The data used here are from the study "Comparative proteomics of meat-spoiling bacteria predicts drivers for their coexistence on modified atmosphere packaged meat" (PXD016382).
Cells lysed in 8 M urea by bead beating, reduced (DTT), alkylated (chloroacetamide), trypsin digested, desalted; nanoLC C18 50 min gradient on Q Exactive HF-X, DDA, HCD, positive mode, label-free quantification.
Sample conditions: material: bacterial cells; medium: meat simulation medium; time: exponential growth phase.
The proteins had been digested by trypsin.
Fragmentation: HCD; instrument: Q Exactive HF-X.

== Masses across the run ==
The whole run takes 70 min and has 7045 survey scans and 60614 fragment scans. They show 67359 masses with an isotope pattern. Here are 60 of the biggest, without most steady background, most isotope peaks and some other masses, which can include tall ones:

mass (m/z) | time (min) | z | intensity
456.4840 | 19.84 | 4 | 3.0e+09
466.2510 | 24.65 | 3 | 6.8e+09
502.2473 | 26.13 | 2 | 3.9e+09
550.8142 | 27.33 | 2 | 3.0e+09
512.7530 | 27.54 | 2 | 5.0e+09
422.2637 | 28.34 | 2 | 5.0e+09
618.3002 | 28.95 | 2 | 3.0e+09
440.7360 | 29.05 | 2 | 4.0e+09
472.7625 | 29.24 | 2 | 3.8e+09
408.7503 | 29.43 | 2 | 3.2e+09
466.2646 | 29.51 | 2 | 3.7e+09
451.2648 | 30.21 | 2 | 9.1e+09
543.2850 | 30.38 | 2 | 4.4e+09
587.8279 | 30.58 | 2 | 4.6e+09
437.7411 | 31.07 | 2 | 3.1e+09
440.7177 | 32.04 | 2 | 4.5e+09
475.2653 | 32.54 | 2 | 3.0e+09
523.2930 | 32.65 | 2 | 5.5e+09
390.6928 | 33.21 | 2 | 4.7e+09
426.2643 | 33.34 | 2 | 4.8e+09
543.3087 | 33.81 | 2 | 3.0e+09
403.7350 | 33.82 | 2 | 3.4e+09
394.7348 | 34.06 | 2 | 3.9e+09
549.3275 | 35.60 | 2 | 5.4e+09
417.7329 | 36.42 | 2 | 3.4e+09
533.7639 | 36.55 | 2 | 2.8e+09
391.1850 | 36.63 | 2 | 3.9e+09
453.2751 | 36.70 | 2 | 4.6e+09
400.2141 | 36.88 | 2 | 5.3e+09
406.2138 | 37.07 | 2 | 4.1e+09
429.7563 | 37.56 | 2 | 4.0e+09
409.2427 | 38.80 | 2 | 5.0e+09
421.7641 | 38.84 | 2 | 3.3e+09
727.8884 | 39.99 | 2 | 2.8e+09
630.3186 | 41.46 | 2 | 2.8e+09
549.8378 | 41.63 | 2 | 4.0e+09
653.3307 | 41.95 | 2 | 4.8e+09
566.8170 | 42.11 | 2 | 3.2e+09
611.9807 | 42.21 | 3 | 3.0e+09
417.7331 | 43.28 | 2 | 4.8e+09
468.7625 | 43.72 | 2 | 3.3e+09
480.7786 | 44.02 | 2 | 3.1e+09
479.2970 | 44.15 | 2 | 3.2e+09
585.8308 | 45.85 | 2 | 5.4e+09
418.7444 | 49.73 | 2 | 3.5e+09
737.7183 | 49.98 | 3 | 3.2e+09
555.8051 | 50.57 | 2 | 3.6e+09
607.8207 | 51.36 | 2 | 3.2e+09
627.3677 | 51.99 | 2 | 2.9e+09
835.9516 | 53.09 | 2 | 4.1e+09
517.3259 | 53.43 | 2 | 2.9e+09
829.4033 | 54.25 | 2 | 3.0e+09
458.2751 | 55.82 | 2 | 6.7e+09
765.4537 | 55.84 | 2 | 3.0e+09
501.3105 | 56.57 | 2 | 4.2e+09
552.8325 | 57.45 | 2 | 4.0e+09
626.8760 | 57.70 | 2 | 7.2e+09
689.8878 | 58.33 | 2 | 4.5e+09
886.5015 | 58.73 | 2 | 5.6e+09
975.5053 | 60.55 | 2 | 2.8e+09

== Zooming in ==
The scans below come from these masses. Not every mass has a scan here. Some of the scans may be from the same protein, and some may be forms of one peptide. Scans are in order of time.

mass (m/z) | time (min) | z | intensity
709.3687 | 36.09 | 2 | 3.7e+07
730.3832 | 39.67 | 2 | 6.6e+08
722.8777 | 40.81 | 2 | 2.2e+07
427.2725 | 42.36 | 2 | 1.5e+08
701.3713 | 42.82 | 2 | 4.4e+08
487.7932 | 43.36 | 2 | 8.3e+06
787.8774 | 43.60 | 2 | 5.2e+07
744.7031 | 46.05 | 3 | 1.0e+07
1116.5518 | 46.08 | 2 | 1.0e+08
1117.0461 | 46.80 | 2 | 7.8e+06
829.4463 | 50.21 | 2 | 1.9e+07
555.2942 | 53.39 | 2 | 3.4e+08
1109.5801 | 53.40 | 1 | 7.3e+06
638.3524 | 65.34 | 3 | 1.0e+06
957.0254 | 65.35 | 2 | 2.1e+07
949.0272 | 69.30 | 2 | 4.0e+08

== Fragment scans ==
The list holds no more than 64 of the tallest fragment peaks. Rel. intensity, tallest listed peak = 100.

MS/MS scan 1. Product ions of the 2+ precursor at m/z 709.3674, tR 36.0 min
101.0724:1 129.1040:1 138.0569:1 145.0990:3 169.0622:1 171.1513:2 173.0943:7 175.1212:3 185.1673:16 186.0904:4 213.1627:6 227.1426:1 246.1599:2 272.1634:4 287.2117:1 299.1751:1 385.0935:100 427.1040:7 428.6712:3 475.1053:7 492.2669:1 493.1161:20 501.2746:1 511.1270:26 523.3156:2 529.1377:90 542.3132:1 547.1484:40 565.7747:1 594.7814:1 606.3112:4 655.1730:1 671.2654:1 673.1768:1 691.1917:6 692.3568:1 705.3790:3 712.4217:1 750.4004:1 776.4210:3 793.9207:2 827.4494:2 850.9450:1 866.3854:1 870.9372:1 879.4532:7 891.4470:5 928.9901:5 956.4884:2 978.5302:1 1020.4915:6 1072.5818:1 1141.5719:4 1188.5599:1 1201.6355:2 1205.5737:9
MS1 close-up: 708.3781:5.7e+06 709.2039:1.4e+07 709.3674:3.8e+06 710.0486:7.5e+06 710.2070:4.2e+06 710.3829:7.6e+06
Rank 1: VIGQEDAVNM(+15.99)VAR, 90%
Source protein: ATP-dependent protease ATP-binding subunit clpL (C122C_1556, A0ABM9V7L8)
What each peak is: 101.0724: imm. Q, 175.1212: y1, 185.1673: a2, 213.1627: b2, 246.1599: y2, 492.2669: y4, 542.3132: y5-CH4SO, 565.7747: y10-H2O 2+, 594.7814: y11-NH3 2+, 606.3112: y5, 705.3790: y6, 712.4217: y7-CH4SO, 776.4210: y7, 827.4494: y8-CH4SO, 891.4470: y8, 956.4884: y9-CH4SO, 1020.4915: y9, 1141.5719: y11-CH4SO, 1205.5737: y11
Probably co-isolated: TAVVGNSGQIESQSLRPEQK, charge 3, m/z 710.05; its peaks: 173.0943: b2, 272.1634: b3, 501.2746: y4, 1072.5818: y9, 1201.6355: y10

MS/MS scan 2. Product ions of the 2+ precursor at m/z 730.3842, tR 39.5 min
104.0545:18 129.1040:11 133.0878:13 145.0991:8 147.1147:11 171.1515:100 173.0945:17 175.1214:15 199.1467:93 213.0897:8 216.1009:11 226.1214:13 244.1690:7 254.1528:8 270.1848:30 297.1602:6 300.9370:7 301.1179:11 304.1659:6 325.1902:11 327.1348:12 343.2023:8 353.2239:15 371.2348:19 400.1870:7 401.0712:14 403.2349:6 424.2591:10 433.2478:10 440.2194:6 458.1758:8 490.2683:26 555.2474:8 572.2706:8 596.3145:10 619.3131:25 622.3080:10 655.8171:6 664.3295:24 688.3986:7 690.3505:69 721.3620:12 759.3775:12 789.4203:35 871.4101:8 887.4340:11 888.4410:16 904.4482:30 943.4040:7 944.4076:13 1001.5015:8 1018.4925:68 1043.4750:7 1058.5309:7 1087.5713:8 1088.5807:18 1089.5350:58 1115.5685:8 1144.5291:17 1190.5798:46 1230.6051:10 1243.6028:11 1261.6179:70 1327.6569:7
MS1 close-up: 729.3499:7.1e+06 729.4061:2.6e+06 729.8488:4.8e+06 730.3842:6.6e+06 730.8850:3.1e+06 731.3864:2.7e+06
Rank 1: VVATANDVAESVER, 99%
Source protein: ATP-dependent protease ATP-binding subunit clpL (C122C_1556, A0ABM9V7L8)
What each peak is: 145.0991: AT-CO internal, 171.1515: a2, 173.0945: AT internal, 175.1214: y1, 199.1467: b2, 270.1848: b3, 301.1179: AND internal, 304.1659: y2, 343.2023: VATA internal, 353.2239: b4-H2O, 371.2348: b4, 400.1870: ANDV internal, 403.2349: y3, 424.2591: b5-H2O, 490.2683: y4, 619.3131: y5, 622.3080: y12-H2O 2+, 690.3505: y6, 789.4203: y7, 904.4482: y8, 1018.4925: y9, 1089.5350: y10, 1190.5798: y11, 1243.6028: y12-H2O, 1261.6179: y12
Probably co-isolated: MPDNIQYYGTQK, charge 2, m/z 729.34; its peaks: 147.1147: y1, 433.2478: y4, 458.1758: b4, 596.3145: y5, 759.3775: y6, 887.4340: y7

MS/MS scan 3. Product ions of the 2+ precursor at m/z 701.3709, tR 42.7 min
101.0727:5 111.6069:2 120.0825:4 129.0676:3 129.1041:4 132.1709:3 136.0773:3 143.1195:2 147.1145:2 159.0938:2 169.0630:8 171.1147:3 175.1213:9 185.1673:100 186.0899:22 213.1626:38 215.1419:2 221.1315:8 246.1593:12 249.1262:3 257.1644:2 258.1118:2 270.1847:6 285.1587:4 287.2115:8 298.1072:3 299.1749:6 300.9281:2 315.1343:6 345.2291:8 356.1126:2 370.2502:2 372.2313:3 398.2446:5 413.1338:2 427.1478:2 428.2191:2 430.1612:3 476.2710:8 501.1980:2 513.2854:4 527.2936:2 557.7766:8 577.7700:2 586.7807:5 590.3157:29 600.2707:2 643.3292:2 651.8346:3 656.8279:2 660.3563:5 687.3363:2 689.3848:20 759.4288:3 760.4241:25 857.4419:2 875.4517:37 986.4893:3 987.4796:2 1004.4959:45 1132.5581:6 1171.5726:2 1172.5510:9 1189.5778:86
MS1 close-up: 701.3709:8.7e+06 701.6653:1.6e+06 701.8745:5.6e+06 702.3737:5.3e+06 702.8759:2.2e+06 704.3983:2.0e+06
Compared with scan 1, the neutral mass is about 15.99 Da lighter. Shared peaks include scan 1's b2, y1 and y2. Moved by the same mass: scan 1's y4 to 476.2710, y5 to 590.3157, y6 to 689.3848, y7 to 760.4241, y8 to 875.4517.
Rank 1: VIGQEDAVNMVAR, 99%
Source protein: ATP-dependent protease ATP-binding subunit clpL (C122C_1556, A0ABM9V7L8)
What each peak is: 101.0727: imm. Q, 143.1195: IG-CO internal, 171.1147: IG internal, 175.1213: y1, 185.1673: a2, 186.0899: GQ internal, 213.1626: b2, 246.1593: y2, 258.1118: QE internal, 270.1847: b3, 285.1587: AVN internal, 299.1749: IGQ internal, 315.1343: GQE internal, 345.2291: y3, 370.2502: a4, 398.2446: b4, 428.2191: IGQE internal, 430.1612: GQED internal, 476.2710: y4, 527.2936: b5, 557.7766: y10-H2O 2+, 586.7807: y11-NH3 2+, 590.3157: y5, 651.8346: y12 2+, 689.3848: y6, 760.4241: y7, 857.4419: y8-H2O, 875.4517: y8, 986.4893: y9-H2O, 1004.4959: y9, 1132.5581: y10, 1171.5726: y11-H2O, 1172.5510: y11-NH3, 1189.5778: y11

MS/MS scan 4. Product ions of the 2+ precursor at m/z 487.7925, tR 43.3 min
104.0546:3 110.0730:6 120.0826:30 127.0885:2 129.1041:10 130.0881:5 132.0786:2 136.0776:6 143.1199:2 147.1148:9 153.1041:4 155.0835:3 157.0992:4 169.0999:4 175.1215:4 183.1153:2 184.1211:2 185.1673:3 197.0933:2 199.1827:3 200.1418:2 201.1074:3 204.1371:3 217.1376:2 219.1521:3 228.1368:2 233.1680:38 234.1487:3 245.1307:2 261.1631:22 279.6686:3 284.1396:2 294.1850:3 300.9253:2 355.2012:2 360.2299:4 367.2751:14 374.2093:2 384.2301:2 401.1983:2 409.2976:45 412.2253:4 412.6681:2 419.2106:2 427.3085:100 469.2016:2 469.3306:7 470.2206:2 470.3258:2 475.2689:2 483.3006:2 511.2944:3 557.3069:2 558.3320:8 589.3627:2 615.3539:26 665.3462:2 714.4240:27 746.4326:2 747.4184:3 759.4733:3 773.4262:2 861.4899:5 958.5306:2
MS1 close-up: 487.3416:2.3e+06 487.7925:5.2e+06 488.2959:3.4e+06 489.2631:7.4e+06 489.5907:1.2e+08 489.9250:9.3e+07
Rank 1: LFVGPTGVGK, 99%
Source protein: ATP-dependent protease ATP-binding subunit clpL (C122C_1556, A0ABM9V7L8)
What each peak is: 120.0826: imm. F, 129.1041: y1-H2O, 130.0881: y1-NH3, 147.1148: y1, 204.1371: y2, 233.1680: a2, 261.1631: b2, 279.6686: y6 2+, 355.2012: VGPT internal, 360.2299: b3, 412.2253: PTGVG internal, 558.3320: y6, 615.3539: b6, 714.4240: y8, 861.4899: y9

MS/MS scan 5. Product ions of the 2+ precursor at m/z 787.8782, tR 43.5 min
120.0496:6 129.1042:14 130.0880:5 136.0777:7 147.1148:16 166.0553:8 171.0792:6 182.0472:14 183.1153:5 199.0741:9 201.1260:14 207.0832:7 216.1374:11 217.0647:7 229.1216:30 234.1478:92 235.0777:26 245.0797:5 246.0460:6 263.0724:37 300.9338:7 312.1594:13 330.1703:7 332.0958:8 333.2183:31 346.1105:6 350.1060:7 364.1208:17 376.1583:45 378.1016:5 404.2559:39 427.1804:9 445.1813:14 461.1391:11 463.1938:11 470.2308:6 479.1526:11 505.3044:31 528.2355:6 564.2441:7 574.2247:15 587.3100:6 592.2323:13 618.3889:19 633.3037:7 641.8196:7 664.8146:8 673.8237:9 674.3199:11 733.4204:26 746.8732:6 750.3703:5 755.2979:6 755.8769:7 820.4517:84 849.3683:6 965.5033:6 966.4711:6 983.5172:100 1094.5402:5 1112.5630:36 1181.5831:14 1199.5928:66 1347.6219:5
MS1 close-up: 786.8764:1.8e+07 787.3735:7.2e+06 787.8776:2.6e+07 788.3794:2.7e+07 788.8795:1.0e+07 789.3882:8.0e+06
Rank 1: LDM(+15.99)SEYSDLTAVSK, 99%
Source protein: ATP-dependent protease ATP-binding subunit clpL (C122C_1556, A0ABM9V7L8)
What each peak is: 129.1042: y1-H2O, 130.0880: y1-NH3, 136.0777: imm. Y, 147.1148: y1, 201.1260: a2, 207.0832: M(+15.99)S-CO internal, 216.1374: y2-H2O, 217.0647: M(+15.99)S-H2O internal, 229.1216: b2, 234.1478: y2, 235.0777: M(+15.99)S internal, 263.0724: DM(+15.99) internal, 312.1594: b3-CH4SO, 330.1703: DLT internal, 332.0958: DM(+15.99)S-H2O internal, 333.2183: y3, 346.1105: M(+15.99)SE-H2O internal, 350.1060: DM(+15.99)S internal, 364.1208: M(+15.99)SE internal, 376.1583: b3, 404.2559: y4, 445.1813: b4-H2O, 463.1938: b4, 479.1526: DM(+15.99)SE internal, 505.3044: y5, 528.2355: b5-CH4SO, 564.2441: a5, 574.2247: b5-H2O, 592.2323: b5, 618.3889: y6, 641.8196: y12-CH4SO 2+, 664.8146: y12-H2O 2+, 673.8237: y12 2+, 674.3199: y12 2+ isotope, 733.4204: y7, 755.2979: b6, 755.8769: precursor-CH4SO 2+, 820.4517: y8, 965.5033: y9-H2O, 983.5172: y9, 1094.5402: y10-H2O, 1112.5630: y10, 1181.5831: y11-H2O, 1199.5928: y11

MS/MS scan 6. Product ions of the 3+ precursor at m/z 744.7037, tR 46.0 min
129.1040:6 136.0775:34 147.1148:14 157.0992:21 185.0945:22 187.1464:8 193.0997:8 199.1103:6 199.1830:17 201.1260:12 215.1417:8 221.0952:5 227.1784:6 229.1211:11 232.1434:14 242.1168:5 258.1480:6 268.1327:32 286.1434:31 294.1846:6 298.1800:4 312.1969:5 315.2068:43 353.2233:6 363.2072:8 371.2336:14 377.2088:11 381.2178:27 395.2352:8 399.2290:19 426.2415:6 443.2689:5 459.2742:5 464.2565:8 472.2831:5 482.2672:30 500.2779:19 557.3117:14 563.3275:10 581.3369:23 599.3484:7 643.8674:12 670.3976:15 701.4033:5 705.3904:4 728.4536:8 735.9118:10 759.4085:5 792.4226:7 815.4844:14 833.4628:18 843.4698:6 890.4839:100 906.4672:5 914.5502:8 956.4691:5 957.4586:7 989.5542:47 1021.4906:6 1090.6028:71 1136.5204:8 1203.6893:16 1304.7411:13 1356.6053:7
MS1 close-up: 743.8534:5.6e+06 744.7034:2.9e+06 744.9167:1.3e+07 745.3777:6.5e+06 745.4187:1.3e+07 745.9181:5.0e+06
Rank 1: LIGTTAGYVGYDDNSNTLTEK, 90%
Source protein: ATP-dependent protease ATP-binding subunit clpL (C122C_1556, A0ABM9V7L8)
What each peak is: 129.1040: y1-H2O, 136.0775: imm. Y, 147.1148: y1, 199.1830: a2, 227.1784: b2, 258.1480: y2-H2O, 377.2088: y3, 472.2831: y4-H2O, 705.3904: y6, 759.4085: b8-H2O, 792.4226: y7, 906.4672: y8, 1021.4906: y9, 1136.5204: y10, 1356.6053: y12
Probably co-isolated: SPTLTVGYLNQPAK, charge 2, m/z 744.92; its peaks: 185.0945: b2, 286.1434: b3, 315.2068: y3, 399.2290: b4, 443.2689: y4, 500.2779: b5, 557.3117: y5, 599.3484: b6, 670.3976: y6, 833.4628: y7, 890.4839: y8, 989.5542: y9, 1090.6028: y10, 1203.6893: y11, 1304.7411: y12

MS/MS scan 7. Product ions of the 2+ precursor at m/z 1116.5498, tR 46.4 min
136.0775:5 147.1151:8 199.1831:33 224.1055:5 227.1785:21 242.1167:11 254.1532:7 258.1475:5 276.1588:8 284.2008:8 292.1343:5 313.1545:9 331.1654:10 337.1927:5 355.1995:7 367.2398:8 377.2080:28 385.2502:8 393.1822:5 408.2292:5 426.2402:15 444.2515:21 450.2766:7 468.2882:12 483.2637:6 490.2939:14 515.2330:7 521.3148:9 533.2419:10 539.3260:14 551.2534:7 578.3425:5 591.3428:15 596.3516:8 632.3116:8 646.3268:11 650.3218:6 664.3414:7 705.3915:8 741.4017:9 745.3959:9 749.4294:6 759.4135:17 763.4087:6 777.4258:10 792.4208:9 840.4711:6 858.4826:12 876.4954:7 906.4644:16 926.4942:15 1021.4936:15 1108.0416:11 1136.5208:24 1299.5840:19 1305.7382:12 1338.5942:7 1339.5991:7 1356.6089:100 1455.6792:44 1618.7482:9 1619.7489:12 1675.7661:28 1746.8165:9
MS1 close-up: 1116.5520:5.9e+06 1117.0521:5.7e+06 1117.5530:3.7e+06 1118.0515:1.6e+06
Same neutral mass as scan 6, at another charge and at about the same time. Recurring here: that scan's y1, y3, y6, y7, y8, y9, y10 and y12.
Rank 1: LIGTTAGYVGYDDNSNTLTEK, 99%
Source protein: ATP-dependent protease ATP-binding subunit clpL (C122C_1556, A0ABM9V7L8)
What each peak is: 136.0775: imm. Y, 147.1151: y1, 199.1831: a2, 227.1785: b2, 258.1475: y2-H2O, 276.1588: y2, 284.2008: b3, 292.1343: AGY internal, 331.1654: GTTA internal, 367.2398: b4-H2O, 377.2080: y3, 385.2502: b4, 393.1822: TAGY internal, 468.2882: b5-H2O, 490.2939: y4, 539.3260: b6-H2O, 591.3428: y5, 596.3516: b7-H2O, 705.3915: y6, 749.4294: a8, 759.4135: b8-H2O, 777.4258: b8, 792.4208: y7, 858.4826: b9-H2O, 876.4954: b9, 906.4644: y8, 1021.4936: y9, 1108.0416: precursor-NH3 2+, 1136.5208: y10, 1299.5840: y11, 1338.5942: y12-H2O, 1339.5991: y12-H2O isotope, 1356.6089: y12, 1455.6792: y13, 1618.7482: y14, 1619.7489: y14 isotope, 1675.7661: y15, 1746.8165: y16

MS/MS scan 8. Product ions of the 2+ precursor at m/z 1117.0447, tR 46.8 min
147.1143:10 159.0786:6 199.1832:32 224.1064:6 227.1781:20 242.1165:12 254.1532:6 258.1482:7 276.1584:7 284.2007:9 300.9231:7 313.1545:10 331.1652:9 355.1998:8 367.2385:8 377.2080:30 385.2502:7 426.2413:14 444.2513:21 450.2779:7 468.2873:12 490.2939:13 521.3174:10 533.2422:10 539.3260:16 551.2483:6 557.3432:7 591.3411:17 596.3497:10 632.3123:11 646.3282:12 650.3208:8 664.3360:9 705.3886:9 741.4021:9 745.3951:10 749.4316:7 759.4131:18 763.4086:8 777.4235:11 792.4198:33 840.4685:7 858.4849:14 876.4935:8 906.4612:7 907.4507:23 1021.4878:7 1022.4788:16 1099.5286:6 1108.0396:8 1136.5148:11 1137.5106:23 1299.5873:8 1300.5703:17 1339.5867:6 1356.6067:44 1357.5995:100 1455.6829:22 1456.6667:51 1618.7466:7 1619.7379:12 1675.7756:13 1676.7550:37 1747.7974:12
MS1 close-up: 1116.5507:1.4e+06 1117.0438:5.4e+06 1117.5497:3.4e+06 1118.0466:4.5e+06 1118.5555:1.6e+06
Against scan 6, this peptide measures about 0.99 Da heavier. The peaks in common include that scan's b2, y1, y3, y6 and y7. Moved by the same mass: that scan's y8 to 907.4507, y9 to 1022.4788, y10 to 1137.5106, y12 to 1357.5995.
Rank 1: LIGTTAGYVGYDDN(+0.98)SNTLTEK, 98%
Source protein: ATP-dependent protease ATP-binding subunit clpL (C122C_1556, A0ABM9V7L8)
What each peak is: 147.1143: y1, 159.0786: GT internal, 199.1832: a2, 227.1781: b2, 258.1482: y2-H2O, 276.1584: y2, 284.2007: b3, 331.1652: GTTA internal, 367.2385: b4-H2O, 377.2080: y3, 385.2502: b4, 468.2873: b5-H2O, 490.2939: y4, 539.3260: b6-H2O, 557.3432: b6, 591.3411: y5, 596.3497: b7-H2O, 705.3886: y6, 749.4316: a8, 759.4131: b8-H2O, 777.4235: b8, 792.4198: y7, 858.4849: b9-H2O, 876.4935: b9, 907.4507: y8, 1022.4788: y9, 1108.0396: precursor-H2O 2+, 1137.5106: y10, 1300.5703: y11, 1339.5867: y12-H2O, 1357.5995: y12, 1456.6667: y13, 1619.7379: y14, 1676.7550: y15, 1747.7974: y16

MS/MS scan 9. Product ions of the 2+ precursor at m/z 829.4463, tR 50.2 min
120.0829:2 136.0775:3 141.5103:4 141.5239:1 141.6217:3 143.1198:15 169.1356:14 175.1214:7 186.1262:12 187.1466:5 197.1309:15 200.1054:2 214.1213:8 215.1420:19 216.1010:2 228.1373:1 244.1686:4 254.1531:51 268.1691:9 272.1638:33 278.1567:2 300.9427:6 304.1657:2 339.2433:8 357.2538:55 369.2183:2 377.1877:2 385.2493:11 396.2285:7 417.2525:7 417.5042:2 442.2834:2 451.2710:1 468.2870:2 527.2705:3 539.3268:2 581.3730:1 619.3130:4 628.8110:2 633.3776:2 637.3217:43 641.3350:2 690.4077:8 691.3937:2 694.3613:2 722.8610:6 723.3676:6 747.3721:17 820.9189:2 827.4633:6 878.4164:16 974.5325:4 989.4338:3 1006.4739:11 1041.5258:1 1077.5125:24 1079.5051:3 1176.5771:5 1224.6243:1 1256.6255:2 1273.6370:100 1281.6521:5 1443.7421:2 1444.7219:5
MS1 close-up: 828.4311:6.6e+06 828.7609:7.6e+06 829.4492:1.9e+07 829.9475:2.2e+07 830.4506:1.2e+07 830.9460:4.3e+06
Rank 1: LTGIPVAQMGASDIER, 99%
Source protein: ATP-dependent protease ATP-binding subunit clpL (C122C_1556, A0ABM9V7L8)
What each peak is: 175.1214: y1, 187.1466: a2, 197.1309: b2-H2O, 200.1054: AQ internal, 215.1420: b2, 216.1010: GAS internal, 244.1686: a3, 254.1531: b3-H2O, 268.1691: GIP internal, 272.1638: b3, 304.1657: y2, 357.2538: a4, 369.2183: TGIP internal, 385.2493: b4, 396.2285: PVAQ internal, 417.2525: y3, 527.2705: PVAQM internal, 581.3730: b6, 619.3130: y5, 628.8110: y12-NH3 2+, 637.3217: y12 2+, 747.3721: y7, 878.4164: y8, 1006.4739: y9, 1077.5125: y10, 1176.5771: y11, 1273.6370: y12, 1443.7421: y14
Probably co-isolated: NVYGSYFHGPIFTR, charge 2, m/z 829.42; its peaks: 214.1213: b2, 377.1877: b3, 633.3776: y5, 827.4633: y7, 974.5325: y8, 1224.6243: y10, 1281.6521: y11, 1444.7219: y12

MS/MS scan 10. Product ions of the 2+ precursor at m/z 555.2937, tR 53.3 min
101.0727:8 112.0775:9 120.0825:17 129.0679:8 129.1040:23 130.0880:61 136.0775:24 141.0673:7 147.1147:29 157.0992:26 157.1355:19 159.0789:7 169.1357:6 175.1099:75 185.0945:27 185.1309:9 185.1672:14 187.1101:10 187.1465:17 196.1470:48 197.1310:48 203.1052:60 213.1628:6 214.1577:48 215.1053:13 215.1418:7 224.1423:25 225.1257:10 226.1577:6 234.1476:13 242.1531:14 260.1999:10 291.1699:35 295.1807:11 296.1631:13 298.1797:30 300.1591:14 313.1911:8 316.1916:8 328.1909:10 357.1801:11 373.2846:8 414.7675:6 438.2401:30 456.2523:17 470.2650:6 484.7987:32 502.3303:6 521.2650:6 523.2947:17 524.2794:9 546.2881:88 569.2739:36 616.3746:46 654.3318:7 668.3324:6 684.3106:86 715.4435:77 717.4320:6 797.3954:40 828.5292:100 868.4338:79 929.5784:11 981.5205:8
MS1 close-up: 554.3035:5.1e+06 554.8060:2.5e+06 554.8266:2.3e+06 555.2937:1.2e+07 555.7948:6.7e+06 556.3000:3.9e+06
Rank 1: QLALDMFGSK, 99%
Source protein: ATP-dependent protease ATP-binding subunit clpL (C122C_1556, A0ABM9V7L8)
What each peak is: 101.0727: a1, 120.0825: imm. F, 129.1040: y1-H2O, 130.0880: y1-NH3, 147.1147: y1, 157.1355: LA-CO internal, 185.1309: LA internal, 214.1577: a2, 224.1423: b2-H2O, 225.1257: b2-NH3, 234.1476: y2, 242.1531: b2, 291.1699: y3, 295.1807: b3-H2O, 296.1631: b3-NH3, 300.1591: ALD internal, 313.1911: b3, 438.2401: y4, 523.2947: b5-H2O, 524.2794: b5-NH3, 546.2881: precursor-H2O 2+, 654.3318: b6-H2O, 684.3106: y6, 797.3954: y7, 868.4338: y8, 981.5205: y9

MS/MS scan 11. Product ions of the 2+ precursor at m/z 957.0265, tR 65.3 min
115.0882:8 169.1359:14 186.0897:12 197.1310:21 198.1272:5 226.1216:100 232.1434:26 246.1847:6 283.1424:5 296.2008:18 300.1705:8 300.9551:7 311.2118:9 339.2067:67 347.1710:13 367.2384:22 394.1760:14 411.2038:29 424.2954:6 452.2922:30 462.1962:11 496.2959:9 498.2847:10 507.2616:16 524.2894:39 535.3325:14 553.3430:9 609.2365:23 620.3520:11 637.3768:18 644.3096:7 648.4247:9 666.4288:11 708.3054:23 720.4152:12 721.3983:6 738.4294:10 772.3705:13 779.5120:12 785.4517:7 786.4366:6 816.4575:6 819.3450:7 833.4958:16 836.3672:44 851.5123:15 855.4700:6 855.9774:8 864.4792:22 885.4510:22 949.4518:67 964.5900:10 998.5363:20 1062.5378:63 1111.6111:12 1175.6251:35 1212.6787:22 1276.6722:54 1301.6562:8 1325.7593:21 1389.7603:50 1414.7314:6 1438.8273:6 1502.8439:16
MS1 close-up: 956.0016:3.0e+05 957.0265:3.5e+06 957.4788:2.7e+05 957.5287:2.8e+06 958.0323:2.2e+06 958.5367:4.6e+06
Rank 1: ANPQILTLLLQVM(+15.99)DDGR, 99%
Source protein: ATP-dependent protease ATP-binding subunit clpL (C122C_1556, A0ABM9V7L8)
What each peak is: 186.0897: b2, 198.1272: PQ-CO internal, 226.1216: PQ internal, 232.1434: y2, 283.1424: b3, 339.2067: PQI internal, 347.1710: y3, 394.1760: b4-NH3, 411.2038: b4, 452.2922: PQIL internal, 462.1962: y4, 496.2959: a5, 507.2616: b5-NH3, 524.2894: b5, 553.3430: PQILT internal, 609.2365: y5, 620.3520: b6-NH3, 637.3768: b6, 644.3096: y6-CH4SO, 666.4288: PQILTL internal, 708.3054: y6, 720.4152: b7-H2O, 721.3983: b7-NH3, 738.4294: b7, 772.3705: y7-CH4SO, 819.3450: y7-NH3, 833.4958: b8-H2O, 836.3672: y7, 851.5123: b8, 855.4700: y15-H2O 2+, 855.9774: y15-H2O 2+ isotope, 864.4792: y15 2+, 885.4510: y8-CH4SO, 949.4518: y8, 964.5900: b9, 998.5363: y9-CH4SO, 1062.5378: y9, 1175.6251: y10, 1212.6787: y11-CH4SO, 1276.6722: y11, 1325.7593: y12-CH4SO, 1389.7603: y12, 1502.8439: y13

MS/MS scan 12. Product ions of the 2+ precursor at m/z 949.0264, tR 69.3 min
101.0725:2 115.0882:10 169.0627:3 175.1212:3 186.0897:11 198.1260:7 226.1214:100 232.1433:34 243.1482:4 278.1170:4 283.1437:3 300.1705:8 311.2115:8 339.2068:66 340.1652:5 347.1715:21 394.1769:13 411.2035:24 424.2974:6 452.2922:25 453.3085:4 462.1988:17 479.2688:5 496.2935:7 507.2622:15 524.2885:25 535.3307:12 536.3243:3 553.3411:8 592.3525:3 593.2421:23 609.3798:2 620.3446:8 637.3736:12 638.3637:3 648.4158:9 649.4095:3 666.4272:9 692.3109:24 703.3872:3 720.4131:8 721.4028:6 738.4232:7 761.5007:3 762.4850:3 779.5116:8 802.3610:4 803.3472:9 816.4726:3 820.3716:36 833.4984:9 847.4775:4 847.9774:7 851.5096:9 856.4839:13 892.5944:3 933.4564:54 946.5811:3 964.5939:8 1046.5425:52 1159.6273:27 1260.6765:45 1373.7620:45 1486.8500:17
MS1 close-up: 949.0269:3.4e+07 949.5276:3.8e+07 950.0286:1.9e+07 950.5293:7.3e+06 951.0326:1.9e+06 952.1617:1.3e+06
Against scan 11, this peptide measures about 16.00 Da lighter. Recurring here: that scan's b5, b6, b7, b8, b9, y2, y3 and y4. Shifted by that mass: that scan's y5 to 593.2421, y6 to 692.3109, y7 to 820.3716, y8 to 933.4564, y9 to 1046.5425.
Rank 1: ANPQILTLLLQVMDDGR, 99%
Source protein: ATP-dependent protease ATP-binding subunit clpL (C122C_1556, A0ABM9V7L8)
What each peak is: 101.0725: imm. Q, 169.0627: b2-NH3, 175.1212: y1, 186.0897: b2, 198.1260: PQ-CO internal, 226.1214: PQ internal, 232.1433: y2, 283.1437: b3, 339.2068: PQI internal, 340.1652: NPQ internal, 347.1715: y3, 394.1769: b4-NH3, 411.2035: b4, 452.2922: PQIL internal, 462.1988: y4, 496.2935: a5, 507.2622: b5-NH3, 524.2885: b5, 553.3411: PQILT internal, 593.2421: y5, 609.3798: a6, 620.3446: b6-NH3, 637.3736: b6, 666.4272: PQILTL internal, 692.3109: y6, 720.4131: b7-H2O, 721.4028: b7-NH3, 738.4232: b7, 802.3610: y7-H2O, 803.3472: y7-NH3, 820.3716: y7, 833.4984: b8-H2O, 847.4775: y15-H2O 2+, 847.9774: y15-NH3 2+, 851.5096: b8, 856.4839: y15 2+, 933.4564: y8, 946.5811: b9-H2O, 964.5939: b9, 1046.5425: y9, 1159.6273: y10, 1260.6765: y11, 1373.7620: y12, 1486.8500: y13

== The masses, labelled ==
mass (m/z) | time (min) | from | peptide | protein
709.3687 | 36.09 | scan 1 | VIGQEDAVNM(+15.99)VAR | ATP-dependent protease ATP-binding subunit clpL (A0ABM9V7L8)
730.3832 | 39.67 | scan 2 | VVATANDVAESVER | ATP-dependent protease ATP-binding subunit clpL (A0ABM9V7L8)
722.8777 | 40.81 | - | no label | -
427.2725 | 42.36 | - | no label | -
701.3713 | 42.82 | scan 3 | VIGQEDAVNMVAR | ATP-dependent protease ATP-binding subunit clpL (A0ABM9V7L8)
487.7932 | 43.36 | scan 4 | LFVGPTGVGK | ATP-dependent protease ATP-binding subunit clpL (A0ABM9V7L8)
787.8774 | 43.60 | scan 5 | LDM(+15.99)SEYSDLTAVSK | ATP-dependent protease ATP-binding subunit clpL (A0ABM9V7L8)
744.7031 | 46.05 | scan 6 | LIGTTAGYVGYDDNSNTLTEK | ATP-dependent protease ATP-binding subunit clpL (A0ABM9V7L8)
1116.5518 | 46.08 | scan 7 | LIGTTAGYVGYDDNSNTLTEK | ATP-dependent protease ATP-binding subunit clpL (A0ABM9V7L8)
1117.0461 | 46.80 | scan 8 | LIGTTAGYVGYDDN(+0.98)SNTLTEK | ATP-dependent protease ATP-binding subunit clpL (A0ABM9V7L8)
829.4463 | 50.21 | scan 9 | LTGIPVAQMGASDIER | ATP-dependent protease ATP-binding subunit clpL (A0ABM9V7L8)
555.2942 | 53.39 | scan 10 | QLALDMFGSK | ATP-dependent protease ATP-binding subunit clpL (A0ABM9V7L8)
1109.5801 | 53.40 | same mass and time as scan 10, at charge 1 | QLALDMFGSK | ATP-dependent protease ATP-binding subunit clpL (A0ABM9V7L8)
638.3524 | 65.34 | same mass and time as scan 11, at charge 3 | ANPQILTLLLQVM(+15.99)DDGR | ATP-dependent protease ATP-binding subunit clpL (A0ABM9V7L8)
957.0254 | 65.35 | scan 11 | ANPQILTLLLQVM(+15.99)DDGR | ATP-dependent protease ATP-binding subunit clpL (A0ABM9V7L8)
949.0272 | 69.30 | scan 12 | ANPQILTLLLQVMDDGR | ATP-dependent protease ATP-binding subunit clpL (A0ABM9V7L8)

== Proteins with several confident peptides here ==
- Scans 1, 2, 3, 4, 5, 6, 7, 8, 9, 10, 11 and 12: 8 peptides of ATP-dependent protease ATP-binding subunit clpL (C122C_1556, A0ABM9V7L8). These scans cover residues 387-416, 428-440, 460-469, 475-484, 490-524 and 541-557 of its 707 residues.